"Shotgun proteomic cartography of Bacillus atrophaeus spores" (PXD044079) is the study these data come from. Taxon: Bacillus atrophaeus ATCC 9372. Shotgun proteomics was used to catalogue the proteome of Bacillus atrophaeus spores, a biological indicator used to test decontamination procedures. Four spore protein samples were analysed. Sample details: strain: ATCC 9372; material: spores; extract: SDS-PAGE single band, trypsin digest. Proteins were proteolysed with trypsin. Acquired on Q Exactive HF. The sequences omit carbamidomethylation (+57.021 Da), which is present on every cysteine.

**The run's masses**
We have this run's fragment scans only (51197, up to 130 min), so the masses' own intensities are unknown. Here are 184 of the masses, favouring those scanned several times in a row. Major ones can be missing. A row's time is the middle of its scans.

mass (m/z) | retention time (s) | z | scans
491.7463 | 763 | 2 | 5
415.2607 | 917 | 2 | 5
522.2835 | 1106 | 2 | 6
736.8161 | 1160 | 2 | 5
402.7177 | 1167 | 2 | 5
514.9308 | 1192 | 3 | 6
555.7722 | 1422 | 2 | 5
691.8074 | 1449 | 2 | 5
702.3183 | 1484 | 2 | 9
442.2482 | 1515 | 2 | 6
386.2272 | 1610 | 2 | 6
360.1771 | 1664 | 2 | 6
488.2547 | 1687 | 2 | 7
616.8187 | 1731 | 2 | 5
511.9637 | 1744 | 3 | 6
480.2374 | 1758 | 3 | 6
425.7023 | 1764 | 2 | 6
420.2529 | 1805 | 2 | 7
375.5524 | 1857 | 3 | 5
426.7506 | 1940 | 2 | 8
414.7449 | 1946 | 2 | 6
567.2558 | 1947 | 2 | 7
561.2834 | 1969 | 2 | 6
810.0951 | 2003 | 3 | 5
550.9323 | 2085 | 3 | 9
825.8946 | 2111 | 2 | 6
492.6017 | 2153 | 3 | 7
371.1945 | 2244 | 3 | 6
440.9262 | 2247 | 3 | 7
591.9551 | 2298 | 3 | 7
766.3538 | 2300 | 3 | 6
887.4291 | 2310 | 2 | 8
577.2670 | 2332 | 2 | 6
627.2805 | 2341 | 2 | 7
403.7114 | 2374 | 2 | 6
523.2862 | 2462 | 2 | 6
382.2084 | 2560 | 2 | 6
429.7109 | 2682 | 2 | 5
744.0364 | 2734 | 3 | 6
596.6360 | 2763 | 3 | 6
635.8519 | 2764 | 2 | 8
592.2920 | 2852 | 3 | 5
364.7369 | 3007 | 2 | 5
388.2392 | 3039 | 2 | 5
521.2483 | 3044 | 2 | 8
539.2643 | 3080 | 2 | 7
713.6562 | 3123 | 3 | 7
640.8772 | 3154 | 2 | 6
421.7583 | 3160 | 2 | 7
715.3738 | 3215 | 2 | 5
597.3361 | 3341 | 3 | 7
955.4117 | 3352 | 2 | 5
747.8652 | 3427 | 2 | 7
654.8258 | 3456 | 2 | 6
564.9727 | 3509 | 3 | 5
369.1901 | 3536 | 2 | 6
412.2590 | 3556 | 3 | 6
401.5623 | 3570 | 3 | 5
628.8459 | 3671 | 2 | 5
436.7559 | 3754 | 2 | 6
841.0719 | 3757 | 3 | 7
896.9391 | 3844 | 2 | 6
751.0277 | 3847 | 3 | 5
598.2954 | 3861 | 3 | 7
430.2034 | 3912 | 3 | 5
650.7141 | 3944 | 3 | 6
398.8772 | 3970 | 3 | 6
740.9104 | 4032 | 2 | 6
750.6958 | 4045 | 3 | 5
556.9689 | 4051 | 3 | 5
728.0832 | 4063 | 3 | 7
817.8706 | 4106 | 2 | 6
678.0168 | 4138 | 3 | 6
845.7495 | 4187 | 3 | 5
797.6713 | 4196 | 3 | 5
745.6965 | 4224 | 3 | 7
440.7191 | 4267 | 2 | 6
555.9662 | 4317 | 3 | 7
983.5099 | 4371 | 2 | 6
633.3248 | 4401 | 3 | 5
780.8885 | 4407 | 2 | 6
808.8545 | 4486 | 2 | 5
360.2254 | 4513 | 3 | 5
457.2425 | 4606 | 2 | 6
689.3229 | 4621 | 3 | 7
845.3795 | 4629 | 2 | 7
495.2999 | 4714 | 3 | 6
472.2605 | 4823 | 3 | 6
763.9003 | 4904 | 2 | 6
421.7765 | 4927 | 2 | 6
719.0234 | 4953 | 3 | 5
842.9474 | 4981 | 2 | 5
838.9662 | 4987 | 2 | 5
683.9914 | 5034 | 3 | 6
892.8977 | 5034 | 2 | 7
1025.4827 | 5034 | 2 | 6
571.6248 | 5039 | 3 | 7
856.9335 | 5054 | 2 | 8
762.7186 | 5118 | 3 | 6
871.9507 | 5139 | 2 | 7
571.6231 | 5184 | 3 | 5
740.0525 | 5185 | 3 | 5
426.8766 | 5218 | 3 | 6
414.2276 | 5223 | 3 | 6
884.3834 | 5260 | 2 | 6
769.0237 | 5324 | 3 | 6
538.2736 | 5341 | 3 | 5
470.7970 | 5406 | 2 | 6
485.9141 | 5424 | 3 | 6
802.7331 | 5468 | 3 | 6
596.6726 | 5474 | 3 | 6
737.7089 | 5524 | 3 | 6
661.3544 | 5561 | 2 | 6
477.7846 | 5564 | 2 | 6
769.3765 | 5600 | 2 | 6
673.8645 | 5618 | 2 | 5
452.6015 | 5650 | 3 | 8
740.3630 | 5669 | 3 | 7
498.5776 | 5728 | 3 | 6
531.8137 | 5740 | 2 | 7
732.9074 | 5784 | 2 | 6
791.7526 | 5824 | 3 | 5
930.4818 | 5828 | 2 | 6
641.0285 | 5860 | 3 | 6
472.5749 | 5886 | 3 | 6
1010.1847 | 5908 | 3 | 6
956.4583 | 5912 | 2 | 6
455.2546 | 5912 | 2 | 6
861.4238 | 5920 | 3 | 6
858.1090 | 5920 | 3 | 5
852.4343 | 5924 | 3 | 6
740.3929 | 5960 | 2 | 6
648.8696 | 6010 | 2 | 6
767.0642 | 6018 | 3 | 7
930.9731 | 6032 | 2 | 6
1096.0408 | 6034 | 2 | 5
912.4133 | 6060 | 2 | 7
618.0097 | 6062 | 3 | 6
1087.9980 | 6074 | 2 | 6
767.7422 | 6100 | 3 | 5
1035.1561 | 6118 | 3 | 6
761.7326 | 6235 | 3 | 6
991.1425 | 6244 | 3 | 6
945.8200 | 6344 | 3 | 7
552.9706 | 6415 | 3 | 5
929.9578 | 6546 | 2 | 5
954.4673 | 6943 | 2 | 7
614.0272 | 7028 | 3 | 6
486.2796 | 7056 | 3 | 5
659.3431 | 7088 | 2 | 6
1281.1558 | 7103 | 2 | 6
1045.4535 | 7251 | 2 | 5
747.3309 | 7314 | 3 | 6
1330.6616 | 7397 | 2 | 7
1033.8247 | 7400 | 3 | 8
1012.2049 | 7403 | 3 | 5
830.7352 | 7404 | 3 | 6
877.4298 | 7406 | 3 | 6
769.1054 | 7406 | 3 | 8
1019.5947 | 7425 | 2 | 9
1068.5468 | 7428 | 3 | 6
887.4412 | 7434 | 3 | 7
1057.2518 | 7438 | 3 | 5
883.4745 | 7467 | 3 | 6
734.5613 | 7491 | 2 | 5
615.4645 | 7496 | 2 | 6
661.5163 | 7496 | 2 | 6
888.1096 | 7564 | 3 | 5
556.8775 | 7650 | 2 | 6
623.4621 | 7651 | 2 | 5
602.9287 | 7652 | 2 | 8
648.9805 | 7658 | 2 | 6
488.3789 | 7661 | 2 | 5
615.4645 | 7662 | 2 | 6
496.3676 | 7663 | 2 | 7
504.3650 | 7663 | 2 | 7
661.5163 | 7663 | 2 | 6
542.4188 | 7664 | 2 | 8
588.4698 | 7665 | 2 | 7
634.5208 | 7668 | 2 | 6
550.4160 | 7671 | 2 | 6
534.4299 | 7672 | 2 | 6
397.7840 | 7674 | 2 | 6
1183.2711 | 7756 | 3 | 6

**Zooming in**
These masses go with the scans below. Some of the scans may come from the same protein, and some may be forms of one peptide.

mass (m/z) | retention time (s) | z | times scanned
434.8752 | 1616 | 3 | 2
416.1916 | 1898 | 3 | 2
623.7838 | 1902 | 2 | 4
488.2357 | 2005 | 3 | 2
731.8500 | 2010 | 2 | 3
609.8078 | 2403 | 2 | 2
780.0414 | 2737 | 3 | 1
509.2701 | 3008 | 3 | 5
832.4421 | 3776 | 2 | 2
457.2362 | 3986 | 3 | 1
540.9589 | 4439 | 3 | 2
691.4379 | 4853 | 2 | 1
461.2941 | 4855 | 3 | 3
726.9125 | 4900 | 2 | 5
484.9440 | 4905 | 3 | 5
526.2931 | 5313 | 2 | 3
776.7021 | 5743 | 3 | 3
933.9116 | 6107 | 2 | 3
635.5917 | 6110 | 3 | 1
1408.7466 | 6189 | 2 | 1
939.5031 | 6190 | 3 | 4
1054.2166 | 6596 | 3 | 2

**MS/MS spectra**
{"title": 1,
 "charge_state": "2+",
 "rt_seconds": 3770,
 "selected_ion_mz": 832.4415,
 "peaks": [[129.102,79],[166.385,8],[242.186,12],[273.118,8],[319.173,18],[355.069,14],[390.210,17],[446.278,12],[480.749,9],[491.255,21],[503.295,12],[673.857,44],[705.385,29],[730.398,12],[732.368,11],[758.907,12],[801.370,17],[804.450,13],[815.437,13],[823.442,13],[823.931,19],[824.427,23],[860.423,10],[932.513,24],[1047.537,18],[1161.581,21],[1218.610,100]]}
Top candidate: FGLKGNDQVTLTASGR, 0.99
What each peak is: {"242.186": "internal LK", "319.173": "y3", "390.210": "y4", "446.278": "b4", "491.255": "y5", "503.295": "b5", "673.857": "y13(2+)", "705.385": "y7", "730.398": "y14(2+)", "732.368": "b7", "758.907": "y15(2+)", "804.450": "y8", "823.442": "precursor-H2O(2+)", "823.931": "precursor-NH3(2+)", "824.427": "precursor-NH3(2+) 13C", "860.423": "b8", "932.513": "y9", "1047.537": "y10", "1161.581": "y11", "1218.610": "y12"}

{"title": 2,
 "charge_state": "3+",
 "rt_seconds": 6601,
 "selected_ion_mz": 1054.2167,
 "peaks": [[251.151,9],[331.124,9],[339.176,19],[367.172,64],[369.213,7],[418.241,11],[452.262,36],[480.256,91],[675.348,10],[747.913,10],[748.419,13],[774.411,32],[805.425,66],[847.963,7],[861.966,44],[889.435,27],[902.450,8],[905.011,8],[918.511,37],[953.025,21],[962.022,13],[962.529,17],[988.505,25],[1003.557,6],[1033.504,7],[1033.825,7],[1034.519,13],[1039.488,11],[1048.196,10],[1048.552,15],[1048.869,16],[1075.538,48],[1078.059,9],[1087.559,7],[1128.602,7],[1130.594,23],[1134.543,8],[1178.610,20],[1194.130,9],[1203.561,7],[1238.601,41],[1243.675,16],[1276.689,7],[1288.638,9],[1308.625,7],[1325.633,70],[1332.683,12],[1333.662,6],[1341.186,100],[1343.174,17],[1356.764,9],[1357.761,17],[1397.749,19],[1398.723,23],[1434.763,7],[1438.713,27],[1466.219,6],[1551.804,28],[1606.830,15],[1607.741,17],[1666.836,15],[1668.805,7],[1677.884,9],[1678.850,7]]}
Top candidate: SAAHLPLDRPVSLHDLLSYSVDVQEAATR, 0.99
What each peak is: {"251.151": "internal HL", "339.176": "a4", "367.172": "b4", "418.241": "y4", "452.262": "a5", "480.256": "b5", "675.348": "y6", "747.913": "b14(2+)", "748.419": "b14(2+) 13C", "774.411": "y7", "805.425": "b8", "861.966": "b16(2+)", "889.435": "y8", "902.450": "y16(2+)", "918.511": "b17(2+)", "953.025": "b18-H2O(2+)", "962.022": "b18(2+)", "962.529": "b18(2+) 13C", "988.505": "y9", "1048.552": "precursor-NH3(3+)", "1075.538": "y10", "1078.059": "b20-H2O(2+)", "1178.610": "y21(2+)", "1194.130": "b22(2+)", "1238.601": "y11", "1325.633": "y12", "1332.683": "y24-NH3(2+)", "1341.186": "y24(2+)", "1357.761": "b13", "1397.749": "y25(2+)", "1398.723": "b26-H2O(2+)", "1438.713": "y13", "1551.804": "y14", "1666.836": "y15"}

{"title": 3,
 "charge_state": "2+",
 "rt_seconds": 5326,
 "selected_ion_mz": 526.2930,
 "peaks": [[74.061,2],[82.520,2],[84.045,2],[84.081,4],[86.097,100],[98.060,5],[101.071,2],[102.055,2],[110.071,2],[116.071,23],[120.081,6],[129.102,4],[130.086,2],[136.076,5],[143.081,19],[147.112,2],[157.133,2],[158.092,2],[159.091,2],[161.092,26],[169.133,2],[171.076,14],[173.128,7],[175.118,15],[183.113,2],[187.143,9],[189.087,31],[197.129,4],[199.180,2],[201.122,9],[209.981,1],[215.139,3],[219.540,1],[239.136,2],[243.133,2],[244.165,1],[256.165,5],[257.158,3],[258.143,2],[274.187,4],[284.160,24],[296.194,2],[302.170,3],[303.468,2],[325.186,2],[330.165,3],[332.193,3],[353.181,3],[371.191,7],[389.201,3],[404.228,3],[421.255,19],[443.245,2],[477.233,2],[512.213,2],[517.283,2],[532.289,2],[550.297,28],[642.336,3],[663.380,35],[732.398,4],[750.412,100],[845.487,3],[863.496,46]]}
Top candidate: STLSLEFVR, 0.99
What each peak is: {"74.061": "imm T", "84.045": "imm E-H2O", "86.097": "imm L/I", "102.055": "imm E", "120.081": "imm F", "158.092": "y1-NH3", "161.092": "a2", "171.076": "b2-H2O", "173.128": "internal LS-CO", "175.118": "y1", "183.113": "internal LS-H2O", "187.143": "internal TL-CO", "189.087": "b2", "197.129": "internal TL-H2O", "201.122": "internal LS", "215.139": "internal TL", "243.133": "internal LE", "257.158": "y2-NH3", "274.187": "y2", "284.160": "b3-H2O", "302.170": "b3", "330.165": "internal SLE", "332.193": "y5(2+)", "371.191": "b4-H2O", "389.201": "b4", "404.228": "y3-NH3", "421.255": "y3", "477.233": "internal SLEF", "517.283": "precursor-H2O(2+)", "532.289": "y4-H2O", "550.297": "y4", "663.380": "y5", "732.398": "y6-H2O", "750.412": "y6", "845.487": "y7-H2O", "863.496": "y7"}

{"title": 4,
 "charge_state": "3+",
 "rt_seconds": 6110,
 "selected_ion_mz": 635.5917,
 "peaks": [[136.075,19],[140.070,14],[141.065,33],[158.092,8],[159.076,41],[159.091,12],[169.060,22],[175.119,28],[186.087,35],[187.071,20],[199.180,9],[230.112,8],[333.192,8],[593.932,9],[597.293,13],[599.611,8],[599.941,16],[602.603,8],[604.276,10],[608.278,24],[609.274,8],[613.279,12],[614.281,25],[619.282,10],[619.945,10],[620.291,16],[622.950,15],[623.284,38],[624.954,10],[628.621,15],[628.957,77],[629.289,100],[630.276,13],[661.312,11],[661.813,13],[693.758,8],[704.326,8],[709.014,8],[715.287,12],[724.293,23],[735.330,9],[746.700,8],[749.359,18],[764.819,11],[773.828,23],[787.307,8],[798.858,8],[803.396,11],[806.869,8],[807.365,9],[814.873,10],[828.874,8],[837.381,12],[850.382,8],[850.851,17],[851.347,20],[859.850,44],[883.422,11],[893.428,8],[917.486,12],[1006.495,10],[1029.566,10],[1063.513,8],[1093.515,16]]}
Top candidate: unassigned

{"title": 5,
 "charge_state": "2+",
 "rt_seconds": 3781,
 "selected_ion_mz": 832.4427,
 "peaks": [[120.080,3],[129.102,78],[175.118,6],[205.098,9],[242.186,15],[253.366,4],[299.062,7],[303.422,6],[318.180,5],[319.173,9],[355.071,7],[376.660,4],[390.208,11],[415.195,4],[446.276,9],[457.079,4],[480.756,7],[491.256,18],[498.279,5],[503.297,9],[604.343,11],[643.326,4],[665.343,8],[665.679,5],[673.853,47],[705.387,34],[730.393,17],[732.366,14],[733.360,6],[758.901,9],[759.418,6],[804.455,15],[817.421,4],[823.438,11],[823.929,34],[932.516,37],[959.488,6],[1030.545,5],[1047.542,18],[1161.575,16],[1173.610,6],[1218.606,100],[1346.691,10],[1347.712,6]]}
The same precursor as scan 1 and at about the same time. Shared peaks include scan 1's y8, y9, y10, y11, y12, y13(2+), y14(2+) and y15(2+).
Top candidate: FGLKGNDQVTLTASGR, 0.99
What each peak is: {"120.080": "imm F", "175.118": "y1", "205.098": "b2", "242.186": "internal LK", "318.180": "b3", "319.173": "y3", "390.208": "y4", "415.195": "internal KGND", "446.276": "b4", "491.256": "y5", "503.297": "b5", "604.343": "y6", "665.343": "y13-NH3(2+)", "673.853": "y13(2+)", "705.387": "y7", "730.393": "y14(2+)", "732.366": "b7", "758.901": "y15(2+)", "804.455": "y8", "823.438": "precursor-H2O(2+)", "823.929": "precursor-NH3(2+)", "932.516": "y9", "959.488": "b9", "1047.542": "y10", "1161.575": "y11", "1173.610": "b11", "1218.606": "y12", "1346.691": "y13"}

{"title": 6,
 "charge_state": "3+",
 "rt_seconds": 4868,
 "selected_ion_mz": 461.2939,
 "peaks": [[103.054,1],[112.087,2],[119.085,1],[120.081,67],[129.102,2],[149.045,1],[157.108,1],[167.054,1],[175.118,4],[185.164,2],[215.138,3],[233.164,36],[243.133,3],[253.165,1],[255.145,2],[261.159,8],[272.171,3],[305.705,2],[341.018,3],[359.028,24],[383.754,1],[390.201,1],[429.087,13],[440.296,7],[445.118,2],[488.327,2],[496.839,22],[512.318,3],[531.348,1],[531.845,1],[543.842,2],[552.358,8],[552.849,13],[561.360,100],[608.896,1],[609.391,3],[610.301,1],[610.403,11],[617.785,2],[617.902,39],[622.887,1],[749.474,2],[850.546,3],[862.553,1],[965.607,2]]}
Top candidate: FLELLRPLKPR, 0.99
What each peak is: {"112.087": "imm R-NH3", "120.081": "imm F", "157.108": "y1-H2O", "175.118": "y1", "215.138": "internal LE-CO", "233.164": "a2", "243.133": "internal LE", "255.145": "y2-NH3", "261.159": "b2", "272.171": "y2", "305.705": "y5(2+)", "383.754": "y6(2+)", "390.201": "b3", "440.296": "y7(2+)", "488.327": "y8-NH3(2+)", "496.839": "y8(2+)", "512.318": "internal ELLR", "552.358": "y9-H2O(2+)", "552.849": "y9-NH3(2+)", "561.360": "y9(2+)", "608.896": "y10-H2O(2+)", "609.391": "y10-NH3(2+)", "610.403": "y5", "617.902": "y10(2+)", "749.474": "y6-NH3", "862.553": "y7-NH3"}

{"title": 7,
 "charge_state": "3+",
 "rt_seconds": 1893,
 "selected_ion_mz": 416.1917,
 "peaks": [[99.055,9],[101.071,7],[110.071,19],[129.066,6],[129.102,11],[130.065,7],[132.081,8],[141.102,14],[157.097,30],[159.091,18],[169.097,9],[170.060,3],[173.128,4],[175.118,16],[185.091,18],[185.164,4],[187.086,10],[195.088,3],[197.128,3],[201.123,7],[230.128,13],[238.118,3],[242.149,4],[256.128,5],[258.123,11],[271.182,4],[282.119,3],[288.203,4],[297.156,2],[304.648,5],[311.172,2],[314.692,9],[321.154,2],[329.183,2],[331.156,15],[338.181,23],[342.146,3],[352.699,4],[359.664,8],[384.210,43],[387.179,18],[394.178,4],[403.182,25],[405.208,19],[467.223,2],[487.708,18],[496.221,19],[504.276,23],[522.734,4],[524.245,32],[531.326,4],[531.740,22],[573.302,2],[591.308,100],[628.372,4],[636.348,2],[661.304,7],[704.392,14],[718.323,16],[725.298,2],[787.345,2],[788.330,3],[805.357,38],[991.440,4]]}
Top candidate: SPAWSGHGEYR, 0.99
What each peak is: {"110.071": "imm H", "141.102": "internal PA-CO", "157.097": "a2", "159.091": "imm W", "169.097": "internal PA", "175.118": "y1", "185.091": "b2", "195.088": "internal GH", "230.128": "internal AW-CO", "238.118": "b3-H2O", "256.128": "b3", "258.123": "internal AW", "282.119": "internal SGH", "321.154": "y2-NH3", "331.156": "y5(2+)", "338.181": "y2", "359.664": "y6(2+)", "387.179": "y10(3+)", "394.178": "y7-H2O(2+)", "403.182": "y7(2+)", "467.223": "y3", "487.708": "y8-NH3(2+)", "496.221": "y8(2+)", "522.734": "y9-H2O(2+)", "524.245": "y4", "531.740": "y9(2+)", "661.304": "y5", "718.323": "y6", "787.345": "y7-H2O", "788.330": "y7-NH3", "805.357": "y7", "991.440": "y8"}

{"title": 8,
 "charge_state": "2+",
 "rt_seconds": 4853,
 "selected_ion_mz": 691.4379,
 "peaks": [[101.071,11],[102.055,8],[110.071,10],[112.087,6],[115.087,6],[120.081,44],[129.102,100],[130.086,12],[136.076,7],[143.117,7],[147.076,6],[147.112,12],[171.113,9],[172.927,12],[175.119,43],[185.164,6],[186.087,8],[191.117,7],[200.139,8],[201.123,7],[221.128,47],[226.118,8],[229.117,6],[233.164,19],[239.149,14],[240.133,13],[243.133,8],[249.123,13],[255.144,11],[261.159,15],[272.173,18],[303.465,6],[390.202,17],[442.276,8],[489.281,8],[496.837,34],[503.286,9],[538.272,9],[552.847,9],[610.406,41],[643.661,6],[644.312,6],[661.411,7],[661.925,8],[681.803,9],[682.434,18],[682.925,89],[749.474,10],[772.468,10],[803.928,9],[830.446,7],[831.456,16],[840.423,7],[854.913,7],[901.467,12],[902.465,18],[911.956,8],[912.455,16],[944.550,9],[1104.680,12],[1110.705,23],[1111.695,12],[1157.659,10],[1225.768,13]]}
Same neutral mass as scan 6, at another charge and at about the same time. Recurring here: scan 6's b2, b3, y1, y2, y5 and y8(2+).
Top candidate: FLELLRPLKPR, 0.99
What each peak is: {"102.055": "imm E", "112.087": "imm R-NH3", "120.081": "imm F", "175.119": "y1", "233.164": "a2", "243.133": "internal LE", "255.144": "y2-NH3", "261.159": "b2", "272.173": "y2", "390.202": "b3", "496.837": "y8(2+)", "503.286": "b4", "552.847": "y9-NH3(2+)", "610.406": "y5", "682.434": "precursor-H2O(2+)", "682.925": "precursor-NH3(2+)", "749.474": "y6-NH3", "772.468": "b6", "1104.680": "y9-NH3", "1110.705": "b9"}

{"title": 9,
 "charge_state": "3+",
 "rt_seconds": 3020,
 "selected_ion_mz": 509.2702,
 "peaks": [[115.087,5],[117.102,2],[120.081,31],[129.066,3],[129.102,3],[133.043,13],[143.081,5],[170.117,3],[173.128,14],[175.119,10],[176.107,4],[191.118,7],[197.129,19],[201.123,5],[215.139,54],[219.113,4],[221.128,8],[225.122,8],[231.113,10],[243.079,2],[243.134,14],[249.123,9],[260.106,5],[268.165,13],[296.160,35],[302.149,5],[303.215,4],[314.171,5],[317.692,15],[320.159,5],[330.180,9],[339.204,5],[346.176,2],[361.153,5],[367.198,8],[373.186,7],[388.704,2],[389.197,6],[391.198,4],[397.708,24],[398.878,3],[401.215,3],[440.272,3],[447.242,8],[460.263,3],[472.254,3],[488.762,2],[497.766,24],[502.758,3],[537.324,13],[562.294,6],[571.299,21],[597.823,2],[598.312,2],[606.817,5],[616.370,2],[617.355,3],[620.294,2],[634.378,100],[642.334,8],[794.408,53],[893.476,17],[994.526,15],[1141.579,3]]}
Top candidate: ELAAFTVCPPHKR, 0.99
What each peak is: {"115.087": "internal AA-CO", "120.081": "imm F", "133.043": "imm C(cam)", "143.081": "internal AA", "173.128": "internal TV-CO", "175.119": "y1", "191.118": "internal AF-CO", "201.123": "internal TV", "215.139": "a2", "219.113": "internal AF", "221.128": "internal FT-CO", "225.122": "b2-H2O", "231.113": "internal FT-H2O", "243.134": "b2", "249.123": "internal FT", "260.106": "internal VC", "296.160": "b3-H2O", "302.149": "internal AFT-H2O", "303.215": "y2", "314.171": "b3", "317.692": "y5(2+)", "320.159": "internal AFT", "361.153": "internal TVC", "367.198": "b4-H2O", "389.197": "y6-NH3(2+)", "391.198": "internal AAFT", "397.708": "y6(2+)", "440.272": "y3", "447.242": "y7(2+)", "460.263": "internal PPHK", "488.762": "y8-H2O(2+)", "497.766": "y8(2+)", "537.324": "y4", "562.294": "y9-H2O(2+)", "571.299": "y9(2+)", "606.817": "y10(2+)", "617.355": "y5-NH3", "634.378": "y5", "642.334": "y11(2+)", "794.408": "y6", "893.476": "y7", "994.526": "y8"}

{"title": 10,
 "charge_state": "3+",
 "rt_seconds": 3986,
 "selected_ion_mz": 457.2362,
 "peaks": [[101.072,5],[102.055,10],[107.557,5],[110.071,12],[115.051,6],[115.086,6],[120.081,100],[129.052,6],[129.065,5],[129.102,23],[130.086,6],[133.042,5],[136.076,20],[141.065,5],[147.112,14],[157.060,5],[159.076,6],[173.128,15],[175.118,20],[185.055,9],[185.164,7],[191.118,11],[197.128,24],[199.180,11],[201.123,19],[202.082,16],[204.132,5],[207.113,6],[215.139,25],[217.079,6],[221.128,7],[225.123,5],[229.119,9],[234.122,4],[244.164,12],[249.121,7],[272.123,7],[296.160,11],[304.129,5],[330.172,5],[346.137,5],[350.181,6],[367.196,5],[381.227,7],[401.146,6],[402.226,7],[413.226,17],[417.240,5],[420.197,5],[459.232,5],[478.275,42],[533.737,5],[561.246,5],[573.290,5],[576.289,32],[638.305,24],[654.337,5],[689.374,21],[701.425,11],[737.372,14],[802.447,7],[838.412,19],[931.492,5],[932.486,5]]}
Compared with scan 9, this peptide measures about 156.10 Da lighter. Moved by the same mass: scan 9's y2 to 147.112 (y1 here), y4 to 381.227 (y3 here), y5 to 478.275 (y4 here), y6 to 638.305 (y5 here), y7 to 737.372 (y6 here).
Top candidate: ELAAFTVCPPHK, 0.99
What each peak is: {"102.055": "a1", "110.071": "imm H", "120.081": "imm F", "129.102": "y1-H2O", "130.086": "y1-NH3", "133.042": "imm C(cam)", "147.112": "y1", "173.128": "internal TV-CO", "191.118": "y3(2+)", "201.123": "internal TV", "215.139": "a2", "221.128": "internal FT-CO", "225.123": "b2-H2O", "249.121": "internal FT", "296.160": "b3-H2O", "367.196": "b4-H2O", "381.227": "y3", "478.275": "y4", "638.305": "y5", "737.372": "y6", "838.412": "y7"}
Apparently also in the isolation window: SNFSEIIYTHR/3 at m/z 456.23, with y1 175.118, b2 202.082, y3 413.226, y4 576.289, y5 689.374, y7 931.492

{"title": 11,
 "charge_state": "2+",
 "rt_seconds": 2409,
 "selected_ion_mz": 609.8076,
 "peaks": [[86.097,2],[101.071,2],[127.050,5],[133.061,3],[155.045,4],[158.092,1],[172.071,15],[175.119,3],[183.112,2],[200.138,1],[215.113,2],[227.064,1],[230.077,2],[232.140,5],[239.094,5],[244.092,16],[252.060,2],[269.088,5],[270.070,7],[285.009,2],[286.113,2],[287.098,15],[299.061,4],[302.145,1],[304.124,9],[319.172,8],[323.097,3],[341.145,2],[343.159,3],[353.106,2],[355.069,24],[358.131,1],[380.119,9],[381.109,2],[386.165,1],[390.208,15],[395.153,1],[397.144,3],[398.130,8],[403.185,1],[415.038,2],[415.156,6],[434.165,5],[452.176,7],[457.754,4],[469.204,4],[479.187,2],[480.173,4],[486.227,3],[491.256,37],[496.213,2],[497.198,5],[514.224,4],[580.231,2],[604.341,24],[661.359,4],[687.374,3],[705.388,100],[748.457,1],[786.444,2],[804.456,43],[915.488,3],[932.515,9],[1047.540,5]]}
Against scan 1, the neutral mass is about 445.27 Da lighter. Shared peaks include that scan's y3, y4, y5, y7, y8, y9 and y10. Shifted by that mass: scan 1's b7 to 287.098 (b3 here), b8 to 415.156 (b4 here).
Top candidate: GNDQVTLTASGR, 0.99
What each peak is: {"86.097": "imm L/I", "101.071": "imm Q", "155.045": "b2-NH3", "158.092": "y1-NH3", "172.071": "b2", "175.119": "y1", "215.113": "y2-NH3", "230.077": "internal ND", "232.140": "y2", "244.092": "internal DQ", "269.088": "b3-H2O", "270.070": "b3-NH3", "287.098": "b3", "302.145": "y3-NH3", "319.172": "y3", "343.159": "internal DQV", "390.208": "y4", "397.144": "b4-H2O", "398.130": "b4-NH3", "415.156": "b4", "457.754": "y9-H2O(2+)", "486.227": "a5", "491.256": "y5", "496.213": "b5-H2O", "497.198": "b5-NH3", "514.224": "b5", "604.341": "y6", "687.374": "y7-H2O", "705.388": "y7", "786.444": "y8-H2O", "804.456": "y8", "915.488": "y9-NH3", "932.515": "y9", "1047.540": "y10"}

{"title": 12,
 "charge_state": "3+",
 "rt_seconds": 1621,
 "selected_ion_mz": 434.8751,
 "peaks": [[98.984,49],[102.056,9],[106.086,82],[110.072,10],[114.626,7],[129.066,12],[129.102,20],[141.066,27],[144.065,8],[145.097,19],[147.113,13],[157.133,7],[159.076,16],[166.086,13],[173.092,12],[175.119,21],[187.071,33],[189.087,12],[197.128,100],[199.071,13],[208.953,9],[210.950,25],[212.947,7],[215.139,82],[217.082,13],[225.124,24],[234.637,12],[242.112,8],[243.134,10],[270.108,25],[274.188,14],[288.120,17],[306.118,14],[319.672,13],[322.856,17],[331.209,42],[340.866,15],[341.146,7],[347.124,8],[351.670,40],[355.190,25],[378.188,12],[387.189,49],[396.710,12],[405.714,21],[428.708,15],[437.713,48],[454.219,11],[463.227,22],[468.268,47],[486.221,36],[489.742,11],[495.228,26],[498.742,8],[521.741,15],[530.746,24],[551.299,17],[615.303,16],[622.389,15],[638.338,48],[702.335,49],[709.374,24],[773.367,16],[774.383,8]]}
Top candidate: ELADTASM(ox)HGVR, 0.99
What each peak is: {"102.056": "a1", "110.072": "imm H", "141.066": "internal AS-H2O", "145.097": "internal TA-CO", "159.076": "internal AS", "173.092": "internal TA", "175.119": "y1", "187.071": "internal AD", "189.087": "internal DT-CO", "199.071": "internal DT-H2O", "215.139": "a2", "217.082": "internal DT", "225.124": "b2-H2O", "234.637": "y4(2+)", "243.134": "b2", "270.108": "internal ADT-H2O", "274.188": "y2", "288.120": "internal ADT", "319.672": "y6-CH4SO(2+)", "331.209": "y3", "351.670": "y6(2+)", "355.190": "y7-CH4SO(2+)", "378.188": "y7-H2O(2+)", "387.189": "y7(2+)", "405.714": "y8-CH4SO(2+)", "428.708": "y8-H2O(2+)", "437.713": "y8(2+)", "463.227": "y9-CH4SO(2+)", "468.268": "y4", "486.221": "y9-H2O(2+)", "495.228": "y9(2+)", "521.741": "y10-H2O(2+)", "530.746": "y10(2+)", "615.303": "y5", "638.338": "y6-CH4SO", "702.335": "y6", "709.374": "y7-CH4SO", "773.367": "y7"}

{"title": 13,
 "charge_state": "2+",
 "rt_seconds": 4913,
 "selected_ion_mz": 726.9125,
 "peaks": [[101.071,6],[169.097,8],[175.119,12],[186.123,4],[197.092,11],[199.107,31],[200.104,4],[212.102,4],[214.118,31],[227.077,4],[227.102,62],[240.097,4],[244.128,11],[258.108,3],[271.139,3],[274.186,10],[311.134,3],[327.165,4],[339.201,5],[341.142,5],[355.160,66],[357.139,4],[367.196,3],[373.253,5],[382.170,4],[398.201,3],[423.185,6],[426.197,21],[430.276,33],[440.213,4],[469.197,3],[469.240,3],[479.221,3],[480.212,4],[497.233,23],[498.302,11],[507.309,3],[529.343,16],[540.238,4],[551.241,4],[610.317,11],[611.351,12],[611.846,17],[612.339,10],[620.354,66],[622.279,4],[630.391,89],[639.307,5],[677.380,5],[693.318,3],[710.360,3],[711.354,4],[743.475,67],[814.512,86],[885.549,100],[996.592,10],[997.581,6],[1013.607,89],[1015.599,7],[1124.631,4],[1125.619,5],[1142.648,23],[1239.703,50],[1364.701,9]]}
Top candidate: VNPEQAAITVGVVR, 0.99
What each peak is: {"101.071": "imm Q", "175.119": "y1", "186.123": "a2", "197.092": "b2-NH3", "199.107": "internal PE-CO", "200.104": "internal QA", "212.102": "internal NP", "214.118": "b2", "227.102": "internal PE", "240.097": "internal EQ-H2O", "258.108": "internal EQ", "271.139": "internal QAA", "274.186": "y2", "341.142": "internal NPE", "355.160": "internal PEQ", "373.253": "y3", "423.185": "b4-NH3", "426.197": "internal PEQA", "430.276": "y4", "440.213": "b4", "497.233": "internal PEQAA", "498.302": "y10-H2O(2+)", "507.309": "y10(2+)", "529.343": "y5", "551.241": "b5-NH3", "610.317": "internal PEQAAI", "611.351": "y12-H2O(2+)", "611.846": "y12-NH3(2+)", "620.354": "y12(2+)", "622.279": "b6-NH3", "630.391": "y6", "639.307": "b6", "677.380": "y13(2+)", "693.318": "b7-NH3", "743.475": "y7", "814.512": "y8", "885.549": "y9", "1013.607": "y10", "1124.631": "y11-H2O", "1125.619": "y11-NH3", "1142.648": "y11", "1239.703": "y12"}

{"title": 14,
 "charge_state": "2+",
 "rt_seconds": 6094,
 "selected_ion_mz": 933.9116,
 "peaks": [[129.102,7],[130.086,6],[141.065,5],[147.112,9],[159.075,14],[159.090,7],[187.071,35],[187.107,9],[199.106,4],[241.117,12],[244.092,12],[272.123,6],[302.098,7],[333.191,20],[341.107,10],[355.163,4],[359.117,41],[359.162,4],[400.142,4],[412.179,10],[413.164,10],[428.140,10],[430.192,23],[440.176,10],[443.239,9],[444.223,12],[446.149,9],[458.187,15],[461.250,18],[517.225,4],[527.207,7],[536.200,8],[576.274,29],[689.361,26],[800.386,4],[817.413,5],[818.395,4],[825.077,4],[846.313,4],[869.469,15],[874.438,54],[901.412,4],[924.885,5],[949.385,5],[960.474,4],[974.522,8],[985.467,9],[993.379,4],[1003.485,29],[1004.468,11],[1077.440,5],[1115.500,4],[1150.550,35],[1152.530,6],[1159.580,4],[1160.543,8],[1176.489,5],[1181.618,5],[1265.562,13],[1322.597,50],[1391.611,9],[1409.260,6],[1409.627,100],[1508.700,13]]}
Top candidate: GEGDVSGDFEGQLDQWK, 0.99
What each peak is: {"129.102": "y1-H2O", "130.086": "y1-NH3", "147.112": "y1", "159.075": "a2", "159.090": "imm W", "187.071": "b2", "187.107": "internal VS", "244.092": "b3", "272.123": "internal GDV", "302.098": "internal EGD", "333.191": "y2", "341.107": "b4-H2O", "359.117": "b4", "430.192": "a5", "440.176": "b5-H2O", "443.239": "y3-H2O", "444.223": "y3-NH3", "458.187": "b5", "461.250": "y3", "527.207": "b6-H2O", "576.274": "y4", "689.361": "y5", "800.386": "y6-NH3", "817.413": "y6", "874.438": "y7", "985.467": "y8-H2O", "993.379": "b10", "1003.485": "y8", "1150.550": "y9", "1322.597": "y11", "1391.611": "y12-H2O", "1409.627": "y12", "1508.700": "y13"}

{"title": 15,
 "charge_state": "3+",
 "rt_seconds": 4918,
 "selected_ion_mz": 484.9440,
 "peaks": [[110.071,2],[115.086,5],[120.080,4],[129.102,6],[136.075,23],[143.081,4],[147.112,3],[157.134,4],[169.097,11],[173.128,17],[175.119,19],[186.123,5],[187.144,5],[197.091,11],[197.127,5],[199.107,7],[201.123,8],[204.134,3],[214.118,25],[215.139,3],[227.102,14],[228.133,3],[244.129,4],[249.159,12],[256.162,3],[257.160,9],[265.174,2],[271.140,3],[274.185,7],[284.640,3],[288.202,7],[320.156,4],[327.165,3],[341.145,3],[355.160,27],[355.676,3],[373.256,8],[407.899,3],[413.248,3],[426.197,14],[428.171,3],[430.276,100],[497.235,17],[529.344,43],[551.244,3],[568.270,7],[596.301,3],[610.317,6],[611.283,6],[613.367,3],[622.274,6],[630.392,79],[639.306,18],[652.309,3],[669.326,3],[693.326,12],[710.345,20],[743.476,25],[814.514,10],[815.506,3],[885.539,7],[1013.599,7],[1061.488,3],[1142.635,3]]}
Same neutral mass as scan 13, at another charge and at about the same time. The peaks in common include scan 13's y4, y5, y6, y7, y8, y9, y10 and y11.
Top candidate: VNPEQAAITVGVVR, 0.99
What each peak is: {"115.086": "internal AA-CO", "143.081": "internal AA", "173.128": "internal TV-CO", "175.119": "y1", "186.123": "a2", "187.144": "internal IT-CO", "197.091": "b2-NH3", "197.127": "internal IT-H2O", "199.107": "internal PE-CO", "201.123": "internal TV", "214.118": "b2", "215.139": "internal IT", "227.102": "internal PE", "257.160": "y2-NH3", "265.174": "y5(2+)", "271.140": "internal QAA", "274.185": "y2", "341.145": "internal NPE", "355.160": "internal PEQ", "373.256": "y3", "413.248": "y4-NH3", "426.197": "internal PEQA", "430.276": "y4", "497.235": "internal PEQAA", "529.344": "y5", "551.244": "b5-NH3", "568.270": "b5", "610.317": "internal PEQAAI", "613.367": "y6-NH3", "622.274": "b6-NH3", "630.392": "y6", "639.306": "b6", "693.326": "b7-NH3", "710.345": "b7", "743.476": "y7", "814.514": "y8", "885.539": "y9", "1013.599": "y10", "1142.635": "y11"}

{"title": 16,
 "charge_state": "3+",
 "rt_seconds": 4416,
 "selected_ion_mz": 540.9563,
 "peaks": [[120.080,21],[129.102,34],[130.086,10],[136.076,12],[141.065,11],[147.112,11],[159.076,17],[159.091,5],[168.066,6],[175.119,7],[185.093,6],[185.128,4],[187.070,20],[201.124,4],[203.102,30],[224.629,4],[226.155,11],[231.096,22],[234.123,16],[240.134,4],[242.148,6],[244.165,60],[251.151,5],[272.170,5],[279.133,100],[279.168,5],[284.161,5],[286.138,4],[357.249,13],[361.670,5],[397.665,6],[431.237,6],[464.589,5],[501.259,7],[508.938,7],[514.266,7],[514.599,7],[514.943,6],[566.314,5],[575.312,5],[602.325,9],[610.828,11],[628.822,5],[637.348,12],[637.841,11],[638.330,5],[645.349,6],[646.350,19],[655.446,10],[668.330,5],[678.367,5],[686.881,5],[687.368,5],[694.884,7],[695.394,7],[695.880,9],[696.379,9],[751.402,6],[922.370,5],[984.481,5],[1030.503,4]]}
Top candidate: TEVAALNDQIGKLPK plus an aluminium ion in place of three protons (+23.958 Da), site not determined, 0.90
What each peak is: {"129.102": "y1-H2O", "130.086": "y1-NH3", "147.112": "y1", "203.102": "a2", "226.155": "y2-H2O", "231.096": "b2", "242.148": "internal VAA", "244.165": "y2", "357.249": "y3", "431.237": "y12(3+)", "566.314": "y10-H2O(2+)", "575.312": "y10(2+)", "610.828": "y11(2+)", "637.348": "y12-H2O(2+)", "637.841": "y12-NH3(2+)", "646.350": "y12(2+)", "655.446": "y6", "686.881": "y13-H2O(2+)", "687.368": "y13-NH3(2+)", "695.880": "y13(2+)", "696.379": "y13(2+) 13C", "751.402": "y14-H2O(2+)"}

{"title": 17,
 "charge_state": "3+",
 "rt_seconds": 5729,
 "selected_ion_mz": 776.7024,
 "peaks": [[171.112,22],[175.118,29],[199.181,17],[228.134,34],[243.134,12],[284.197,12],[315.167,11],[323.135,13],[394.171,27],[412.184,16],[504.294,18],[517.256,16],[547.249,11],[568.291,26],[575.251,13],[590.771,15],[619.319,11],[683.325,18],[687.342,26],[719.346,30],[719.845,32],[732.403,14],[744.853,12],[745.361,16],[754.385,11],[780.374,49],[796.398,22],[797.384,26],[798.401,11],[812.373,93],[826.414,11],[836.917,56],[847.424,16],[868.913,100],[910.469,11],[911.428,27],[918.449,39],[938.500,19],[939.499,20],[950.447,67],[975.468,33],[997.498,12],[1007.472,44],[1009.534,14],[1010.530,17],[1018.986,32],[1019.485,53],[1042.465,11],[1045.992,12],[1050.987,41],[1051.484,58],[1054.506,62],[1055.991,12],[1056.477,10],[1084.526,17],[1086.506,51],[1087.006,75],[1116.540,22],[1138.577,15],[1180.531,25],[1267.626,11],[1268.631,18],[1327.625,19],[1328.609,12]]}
Top candidate: GVASNYLADRTPGDDIDM(ox)FVR, 0.99
What each peak is: {"171.112": "internal VA", "175.118": "y1", "228.134": "b3", "315.167": "b4", "412.184": "b5-NH3", "504.294": "y4-CH4SO", "568.291": "y4", "575.251": "b6-NH3", "590.771": "y10(2+)", "619.319": "y5-CH4SO", "683.325": "y5", "687.342": "b7-H2O", "719.346": "y12(2+)", "719.845": "y12(2+) 13C", "732.403": "y6-CH4SO", "780.374": "y14-CH4SO(2+)", "796.398": "y6", "812.373": "y14(2+)", "836.917": "y15-CH4SO(2+)", "868.913": "y15(2+)", "911.428": "y7", "918.449": "y16-CH4SO(2+)", "950.447": "y16(2+)", "975.468": "y17-CH4SO(2+)", "1007.472": "y17(2+)", "1018.986": "y18-CH4SO(2+)", "1019.485": "y9-CH4SO", "1042.465": "y18-NH3(2+)", "1050.987": "y18(2+)", "1051.484": "y18(2+) 13C", "1054.506": "y19-CH4SO(2+)", "1086.506": "y19(2+)", "1087.006": "y19(2+) 13C", "1116.540": "y10-CH4SO", "1180.531": "y10"}

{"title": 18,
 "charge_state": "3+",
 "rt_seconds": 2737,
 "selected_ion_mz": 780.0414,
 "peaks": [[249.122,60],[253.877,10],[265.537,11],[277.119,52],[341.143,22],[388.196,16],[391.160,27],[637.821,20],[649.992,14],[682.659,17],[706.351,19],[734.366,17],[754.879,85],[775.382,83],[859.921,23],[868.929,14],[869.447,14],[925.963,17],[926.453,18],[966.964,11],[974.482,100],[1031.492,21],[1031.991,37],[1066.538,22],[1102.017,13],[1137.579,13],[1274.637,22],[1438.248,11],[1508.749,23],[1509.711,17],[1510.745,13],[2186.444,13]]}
Top candidate: FENPDQVPHHAYKPFGNGQR, 0.90
What each peak is: {"249.122": "a2", "277.119": "b2", "341.143": "internal ENP", "388.196": "y7(2+)", "391.160": "b3", "637.821": "y11(2+)", "649.992": "y17(3+)", "706.351": "y12(2+)", "754.879": "y13(2+)", "775.382": "y7", "859.921": "y15-NH3(2+)", "925.963": "y16(2+)", "974.482": "y17(2+)", "1031.492": "y18(2+)", "1031.991": "y18(2+) 13C", "1066.538": "y9", "1137.579": "y10", "1274.637": "y11", "1508.749": "y13"}

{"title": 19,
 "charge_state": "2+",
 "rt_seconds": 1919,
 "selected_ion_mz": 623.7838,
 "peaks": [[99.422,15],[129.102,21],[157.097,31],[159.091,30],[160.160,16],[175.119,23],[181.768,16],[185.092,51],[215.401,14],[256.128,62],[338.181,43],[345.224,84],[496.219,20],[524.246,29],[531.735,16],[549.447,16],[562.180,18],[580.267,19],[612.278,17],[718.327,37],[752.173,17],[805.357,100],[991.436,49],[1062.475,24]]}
The same neutral mass as scan 7, in a different charge state and at about the same time. The peaks in common include that scan's y1, y2, y4, y6, y7, y8, y8(2+) and y9(2+).
Top candidate: SPAWSGHGEYR, 0.99
What each peak is: {"157.097": "a2", "159.091": "imm W", "175.119": "y1", "185.092": "b2", "256.128": "b3", "338.181": "y2", "496.219": "y8(2+)", "524.246": "y4", "531.735": "y9(2+)", "580.267": "y10(2+)", "718.327": "y6", "805.357": "y7", "991.436": "y8", "1062.475": "y9"}

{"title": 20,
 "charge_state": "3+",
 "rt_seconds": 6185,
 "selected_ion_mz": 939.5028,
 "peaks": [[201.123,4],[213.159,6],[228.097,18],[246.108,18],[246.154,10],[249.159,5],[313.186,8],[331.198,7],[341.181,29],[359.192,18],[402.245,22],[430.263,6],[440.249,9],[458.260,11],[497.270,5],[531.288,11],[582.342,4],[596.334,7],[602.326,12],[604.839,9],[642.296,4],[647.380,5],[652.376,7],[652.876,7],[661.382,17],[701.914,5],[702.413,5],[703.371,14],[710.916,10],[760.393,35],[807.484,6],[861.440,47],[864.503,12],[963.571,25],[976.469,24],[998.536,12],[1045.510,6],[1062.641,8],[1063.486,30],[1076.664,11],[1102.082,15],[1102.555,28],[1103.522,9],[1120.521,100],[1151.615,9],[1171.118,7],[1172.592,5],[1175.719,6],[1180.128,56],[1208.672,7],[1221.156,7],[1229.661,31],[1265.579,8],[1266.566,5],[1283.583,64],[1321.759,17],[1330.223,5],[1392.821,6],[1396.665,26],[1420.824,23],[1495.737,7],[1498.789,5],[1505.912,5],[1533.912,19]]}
Top candidate: SASIVGVNNRPLLVLYGSDTGTAEGVAR, 0.99
What each peak is: {"201.123": "internal SI", "213.159": "internal IV", "228.097": "b3-H2O", "246.108": "b3", "246.154": "y2", "331.198": "a4", "341.181": "b4-H2O", "359.192": "b4", "402.245": "y4", "430.263": "a5", "440.249": "b5-H2O", "458.260": "b5", "497.270": "b6-H2O", "531.288": "y5", "596.334": "b7-H2O", "602.326": "y6", "604.839": "b12(2+)", "642.296": "y13(2+)", "652.376": "b13-H2O(2+)", "652.876": "b13-H2O(2+) 13C", "661.382": "b13(2+)", "701.914": "b14-H2O(2+)", "702.413": "b14-H2O(2+) 13C", "703.371": "y7", "710.916": "b14(2+)", "760.393": "y8", "861.440": "y9", "976.469": "y10", "998.536": "b10", "1102.082": "y21(2+)", "1120.521": "y12", "1151.615": "y22(2+)", "1171.118": "y23-H2O(2+)", "1180.128": "y23(2+)", "1208.672": "b12", "1229.661": "y24(2+)", "1265.579": "y13-H2O", "1266.566": "y13-NH3", "1283.583": "y13", "1321.759": "b13", "1392.821": "a14", "1396.665": "y14", "1420.824": "b14", "1495.737": "y15", "1505.912": "a15", "1533.912": "b15"}

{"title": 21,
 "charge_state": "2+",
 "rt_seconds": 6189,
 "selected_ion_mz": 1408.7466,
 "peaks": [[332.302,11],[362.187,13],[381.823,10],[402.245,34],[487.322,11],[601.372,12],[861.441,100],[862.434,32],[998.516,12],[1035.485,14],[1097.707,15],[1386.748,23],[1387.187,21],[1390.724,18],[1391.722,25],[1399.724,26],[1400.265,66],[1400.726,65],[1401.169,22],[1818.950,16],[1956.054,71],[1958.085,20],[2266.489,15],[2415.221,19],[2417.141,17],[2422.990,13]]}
Top candidate: SASIVGVNNRPLLVLYGSDTGTAEGVAR, 0.60
What each peak is: {"402.245": "y4", "861.441": "y9", "1818.950": "y18", "1956.054": "b19"}

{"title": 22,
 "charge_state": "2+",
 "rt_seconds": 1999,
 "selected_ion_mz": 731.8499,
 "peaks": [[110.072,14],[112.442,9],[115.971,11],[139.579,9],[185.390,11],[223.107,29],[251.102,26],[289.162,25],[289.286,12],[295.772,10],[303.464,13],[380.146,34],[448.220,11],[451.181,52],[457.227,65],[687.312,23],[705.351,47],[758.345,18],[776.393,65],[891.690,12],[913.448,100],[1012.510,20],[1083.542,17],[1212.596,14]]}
Top candidate: SYEAVHASVTENR, 0.99
What each peak is: {"110.072": "imm H", "223.107": "a2", "251.102": "b2", "289.162": "y2", "380.146": "b3", "448.220": "y8-H2O(2+)", "451.181": "b4", "457.227": "y8(2+)", "687.312": "b6", "705.351": "y6", "758.345": "b7", "776.393": "y7", "913.448": "y8", "1012.510": "y9", "1083.542": "y10", "1212.596": "y11"}

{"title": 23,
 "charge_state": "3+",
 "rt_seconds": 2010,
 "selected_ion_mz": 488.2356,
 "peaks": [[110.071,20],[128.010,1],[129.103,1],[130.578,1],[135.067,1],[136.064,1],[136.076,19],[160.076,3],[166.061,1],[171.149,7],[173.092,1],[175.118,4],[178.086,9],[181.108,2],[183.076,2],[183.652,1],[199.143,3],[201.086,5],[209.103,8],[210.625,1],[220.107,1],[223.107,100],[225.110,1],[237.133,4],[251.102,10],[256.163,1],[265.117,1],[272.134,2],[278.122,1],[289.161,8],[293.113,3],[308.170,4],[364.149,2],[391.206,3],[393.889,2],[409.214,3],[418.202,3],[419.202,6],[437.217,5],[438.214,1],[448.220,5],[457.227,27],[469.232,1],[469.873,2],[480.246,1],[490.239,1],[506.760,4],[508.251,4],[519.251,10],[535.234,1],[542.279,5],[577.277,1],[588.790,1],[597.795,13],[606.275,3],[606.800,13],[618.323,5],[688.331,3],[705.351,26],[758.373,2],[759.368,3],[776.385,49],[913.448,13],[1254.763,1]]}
The same neutral mass as scan 22, at another charge and at about the same time. The peaks in common include that scan's b2, y2, y6, y7, y8 and y8(2+).
Top candidate: SYEAVHASVTENR, 0.99
What each peak is: {"110.071": "imm H", "136.076": "imm Y", "173.092": "internal EA-CO", "175.118": "y1", "181.108": "internal HA-CO", "183.076": "internal EA-H2O", "201.086": "internal EA", "209.103": "internal HA", "223.107": "a2", "237.133": "internal VH", "251.102": "b2", "265.117": "internal YE-CO", "272.134": "y2-NH3", "289.161": "y2", "293.113": "internal YE", "308.170": "internal AVH", "364.149": "internal YEA", "418.202": "y3", "448.220": "y8-H2O(2+)", "457.227": "y8(2+)", "506.760": "y9(2+)", "519.251": "y4", "542.279": "y10(2+)", "597.795": "y11-H2O(2+)", "606.800": "y11(2+)", "618.323": "y5", "688.331": "y12(2+)", "705.351": "y6", "758.373": "y7-H2O", "759.368": "y7-NH3", "776.385": "y7", "913.448": "y8"}

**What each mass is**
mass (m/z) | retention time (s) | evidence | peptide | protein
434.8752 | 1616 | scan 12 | ELADTASM(ox)HGVR | Bifunctional cytochrome P450/NADPH--P450 reductase (A0ABN3Z921)
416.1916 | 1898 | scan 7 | SPAWSGHGEYR | Bifunctional cytochrome P450/NADPH--P450 reductase (A0ABN3Z921)
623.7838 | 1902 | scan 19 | SPAWSGHGEYR | Bifunctional cytochrome P450/NADPH--P450 reductase (A0ABN3Z921)
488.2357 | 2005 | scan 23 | SYEAVHASVTENR | Bifunctional cytochrome P450/NADPH--P450 reductase (A0ABN3Z921)
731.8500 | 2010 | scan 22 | SYEAVHASVTENR | Bifunctional cytochrome P450/NADPH--P450 reductase (A0ABN3Z921)
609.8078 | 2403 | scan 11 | GNDQVTLTASGR | Bifunctional cytochrome P450/NADPH--P450 reductase (A0ABN3Z921)
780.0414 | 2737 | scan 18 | FENPDQVPHHAYKPFGNGQR | Bifunctional cytochrome P450/NADPH--P450 reductase (A0ABN3Z921)
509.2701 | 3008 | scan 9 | ELAAFTVCPPHKR | Bifunctional cytochrome P450/NADPH--P450 reductase (A0ABN3Z921)
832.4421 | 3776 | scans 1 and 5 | FGLKGNDQVTLTASGR | Bifunctional cytochrome P450/NADPH--P450 reductase (A0ABN3Z921)
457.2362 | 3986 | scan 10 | ELAAFTVCPPHK | Bifunctional cytochrome P450/NADPH--P450 reductase (A0ABN3Z921)
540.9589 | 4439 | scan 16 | TEVAALNDQIGKLPK with an aluminium ion in place of three protons (+23.958 Da) (unlocalised) | Bifunctional cytochrome P450/NADPH--P450 reductase (A0ABN3Z921)
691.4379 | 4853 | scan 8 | FLELLRPLKPR | Bifunctional cytochrome P450/NADPH--P450 reductase (A0ABN3Z921)
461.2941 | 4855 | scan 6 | FLELLRPLKPR | Bifunctional cytochrome P450/NADPH--P450 reductase (A0ABN3Z921)
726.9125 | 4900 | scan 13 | VNPEQAAITVGVVR | Bifunctional cytochrome P450/NADPH--P450 reductase (A0ABN3Z921)
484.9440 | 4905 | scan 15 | VNPEQAAITVGVVR | Bifunctional cytochrome P450/NADPH--P450 reductase (A0ABN3Z921)
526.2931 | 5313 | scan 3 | STLSLEFVR | Bifunctional cytochrome P450/NADPH--P450 reductase (A0ABN3Z921)
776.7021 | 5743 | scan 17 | GVASNYLADRTPGDDIDM(ox)FVR | Bifunctional cytochrome P450/NADPH--P450 reductase (A0ABN3Z921)
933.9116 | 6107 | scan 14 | GEGDVSGDFEGQLDQWK | Bifunctional cytochrome P450/NADPH--P450 reductase (A0ABN3Z921)
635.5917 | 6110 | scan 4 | no label | -
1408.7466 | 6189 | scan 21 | SASIVGVNNRPLLVLYGSDTGTAEGVAR (uncertain) | Bifunctional cytochrome P450/NADPH--P450 reductase (A0ABN3Z921), if the peptide is right
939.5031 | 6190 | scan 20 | SASIVGVNNRPLLVLYGSDTGTAEGVAR | Bifunctional cytochrome P450/NADPH--P450 reductase (A0ABN3Z921)
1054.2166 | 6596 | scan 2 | SAAHLPLDRPVSLHDLLSYSVDVQEAATR | Bifunctional cytochrome P450/NADPH--P450 reductase (A0ABN3Z921)

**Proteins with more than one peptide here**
- Scans 1, 2, 3, 5, 6, 7, 8, 9, 10, 11, 12, 13, 14, 15, 16, 17, 18, 19, 20, 22 and 23: 16 peptides of Bifunctional cytochrome P450/NADPH--P450 reductase (BATR1942_01195, A0ABN3Z921). These scans cover residues 382-401, 482-536, 612-628, 652-660, 670-682, 730-774, 779-791, 830-840 and 850-895 of its 1061 residues. Scan 21 may belong here too.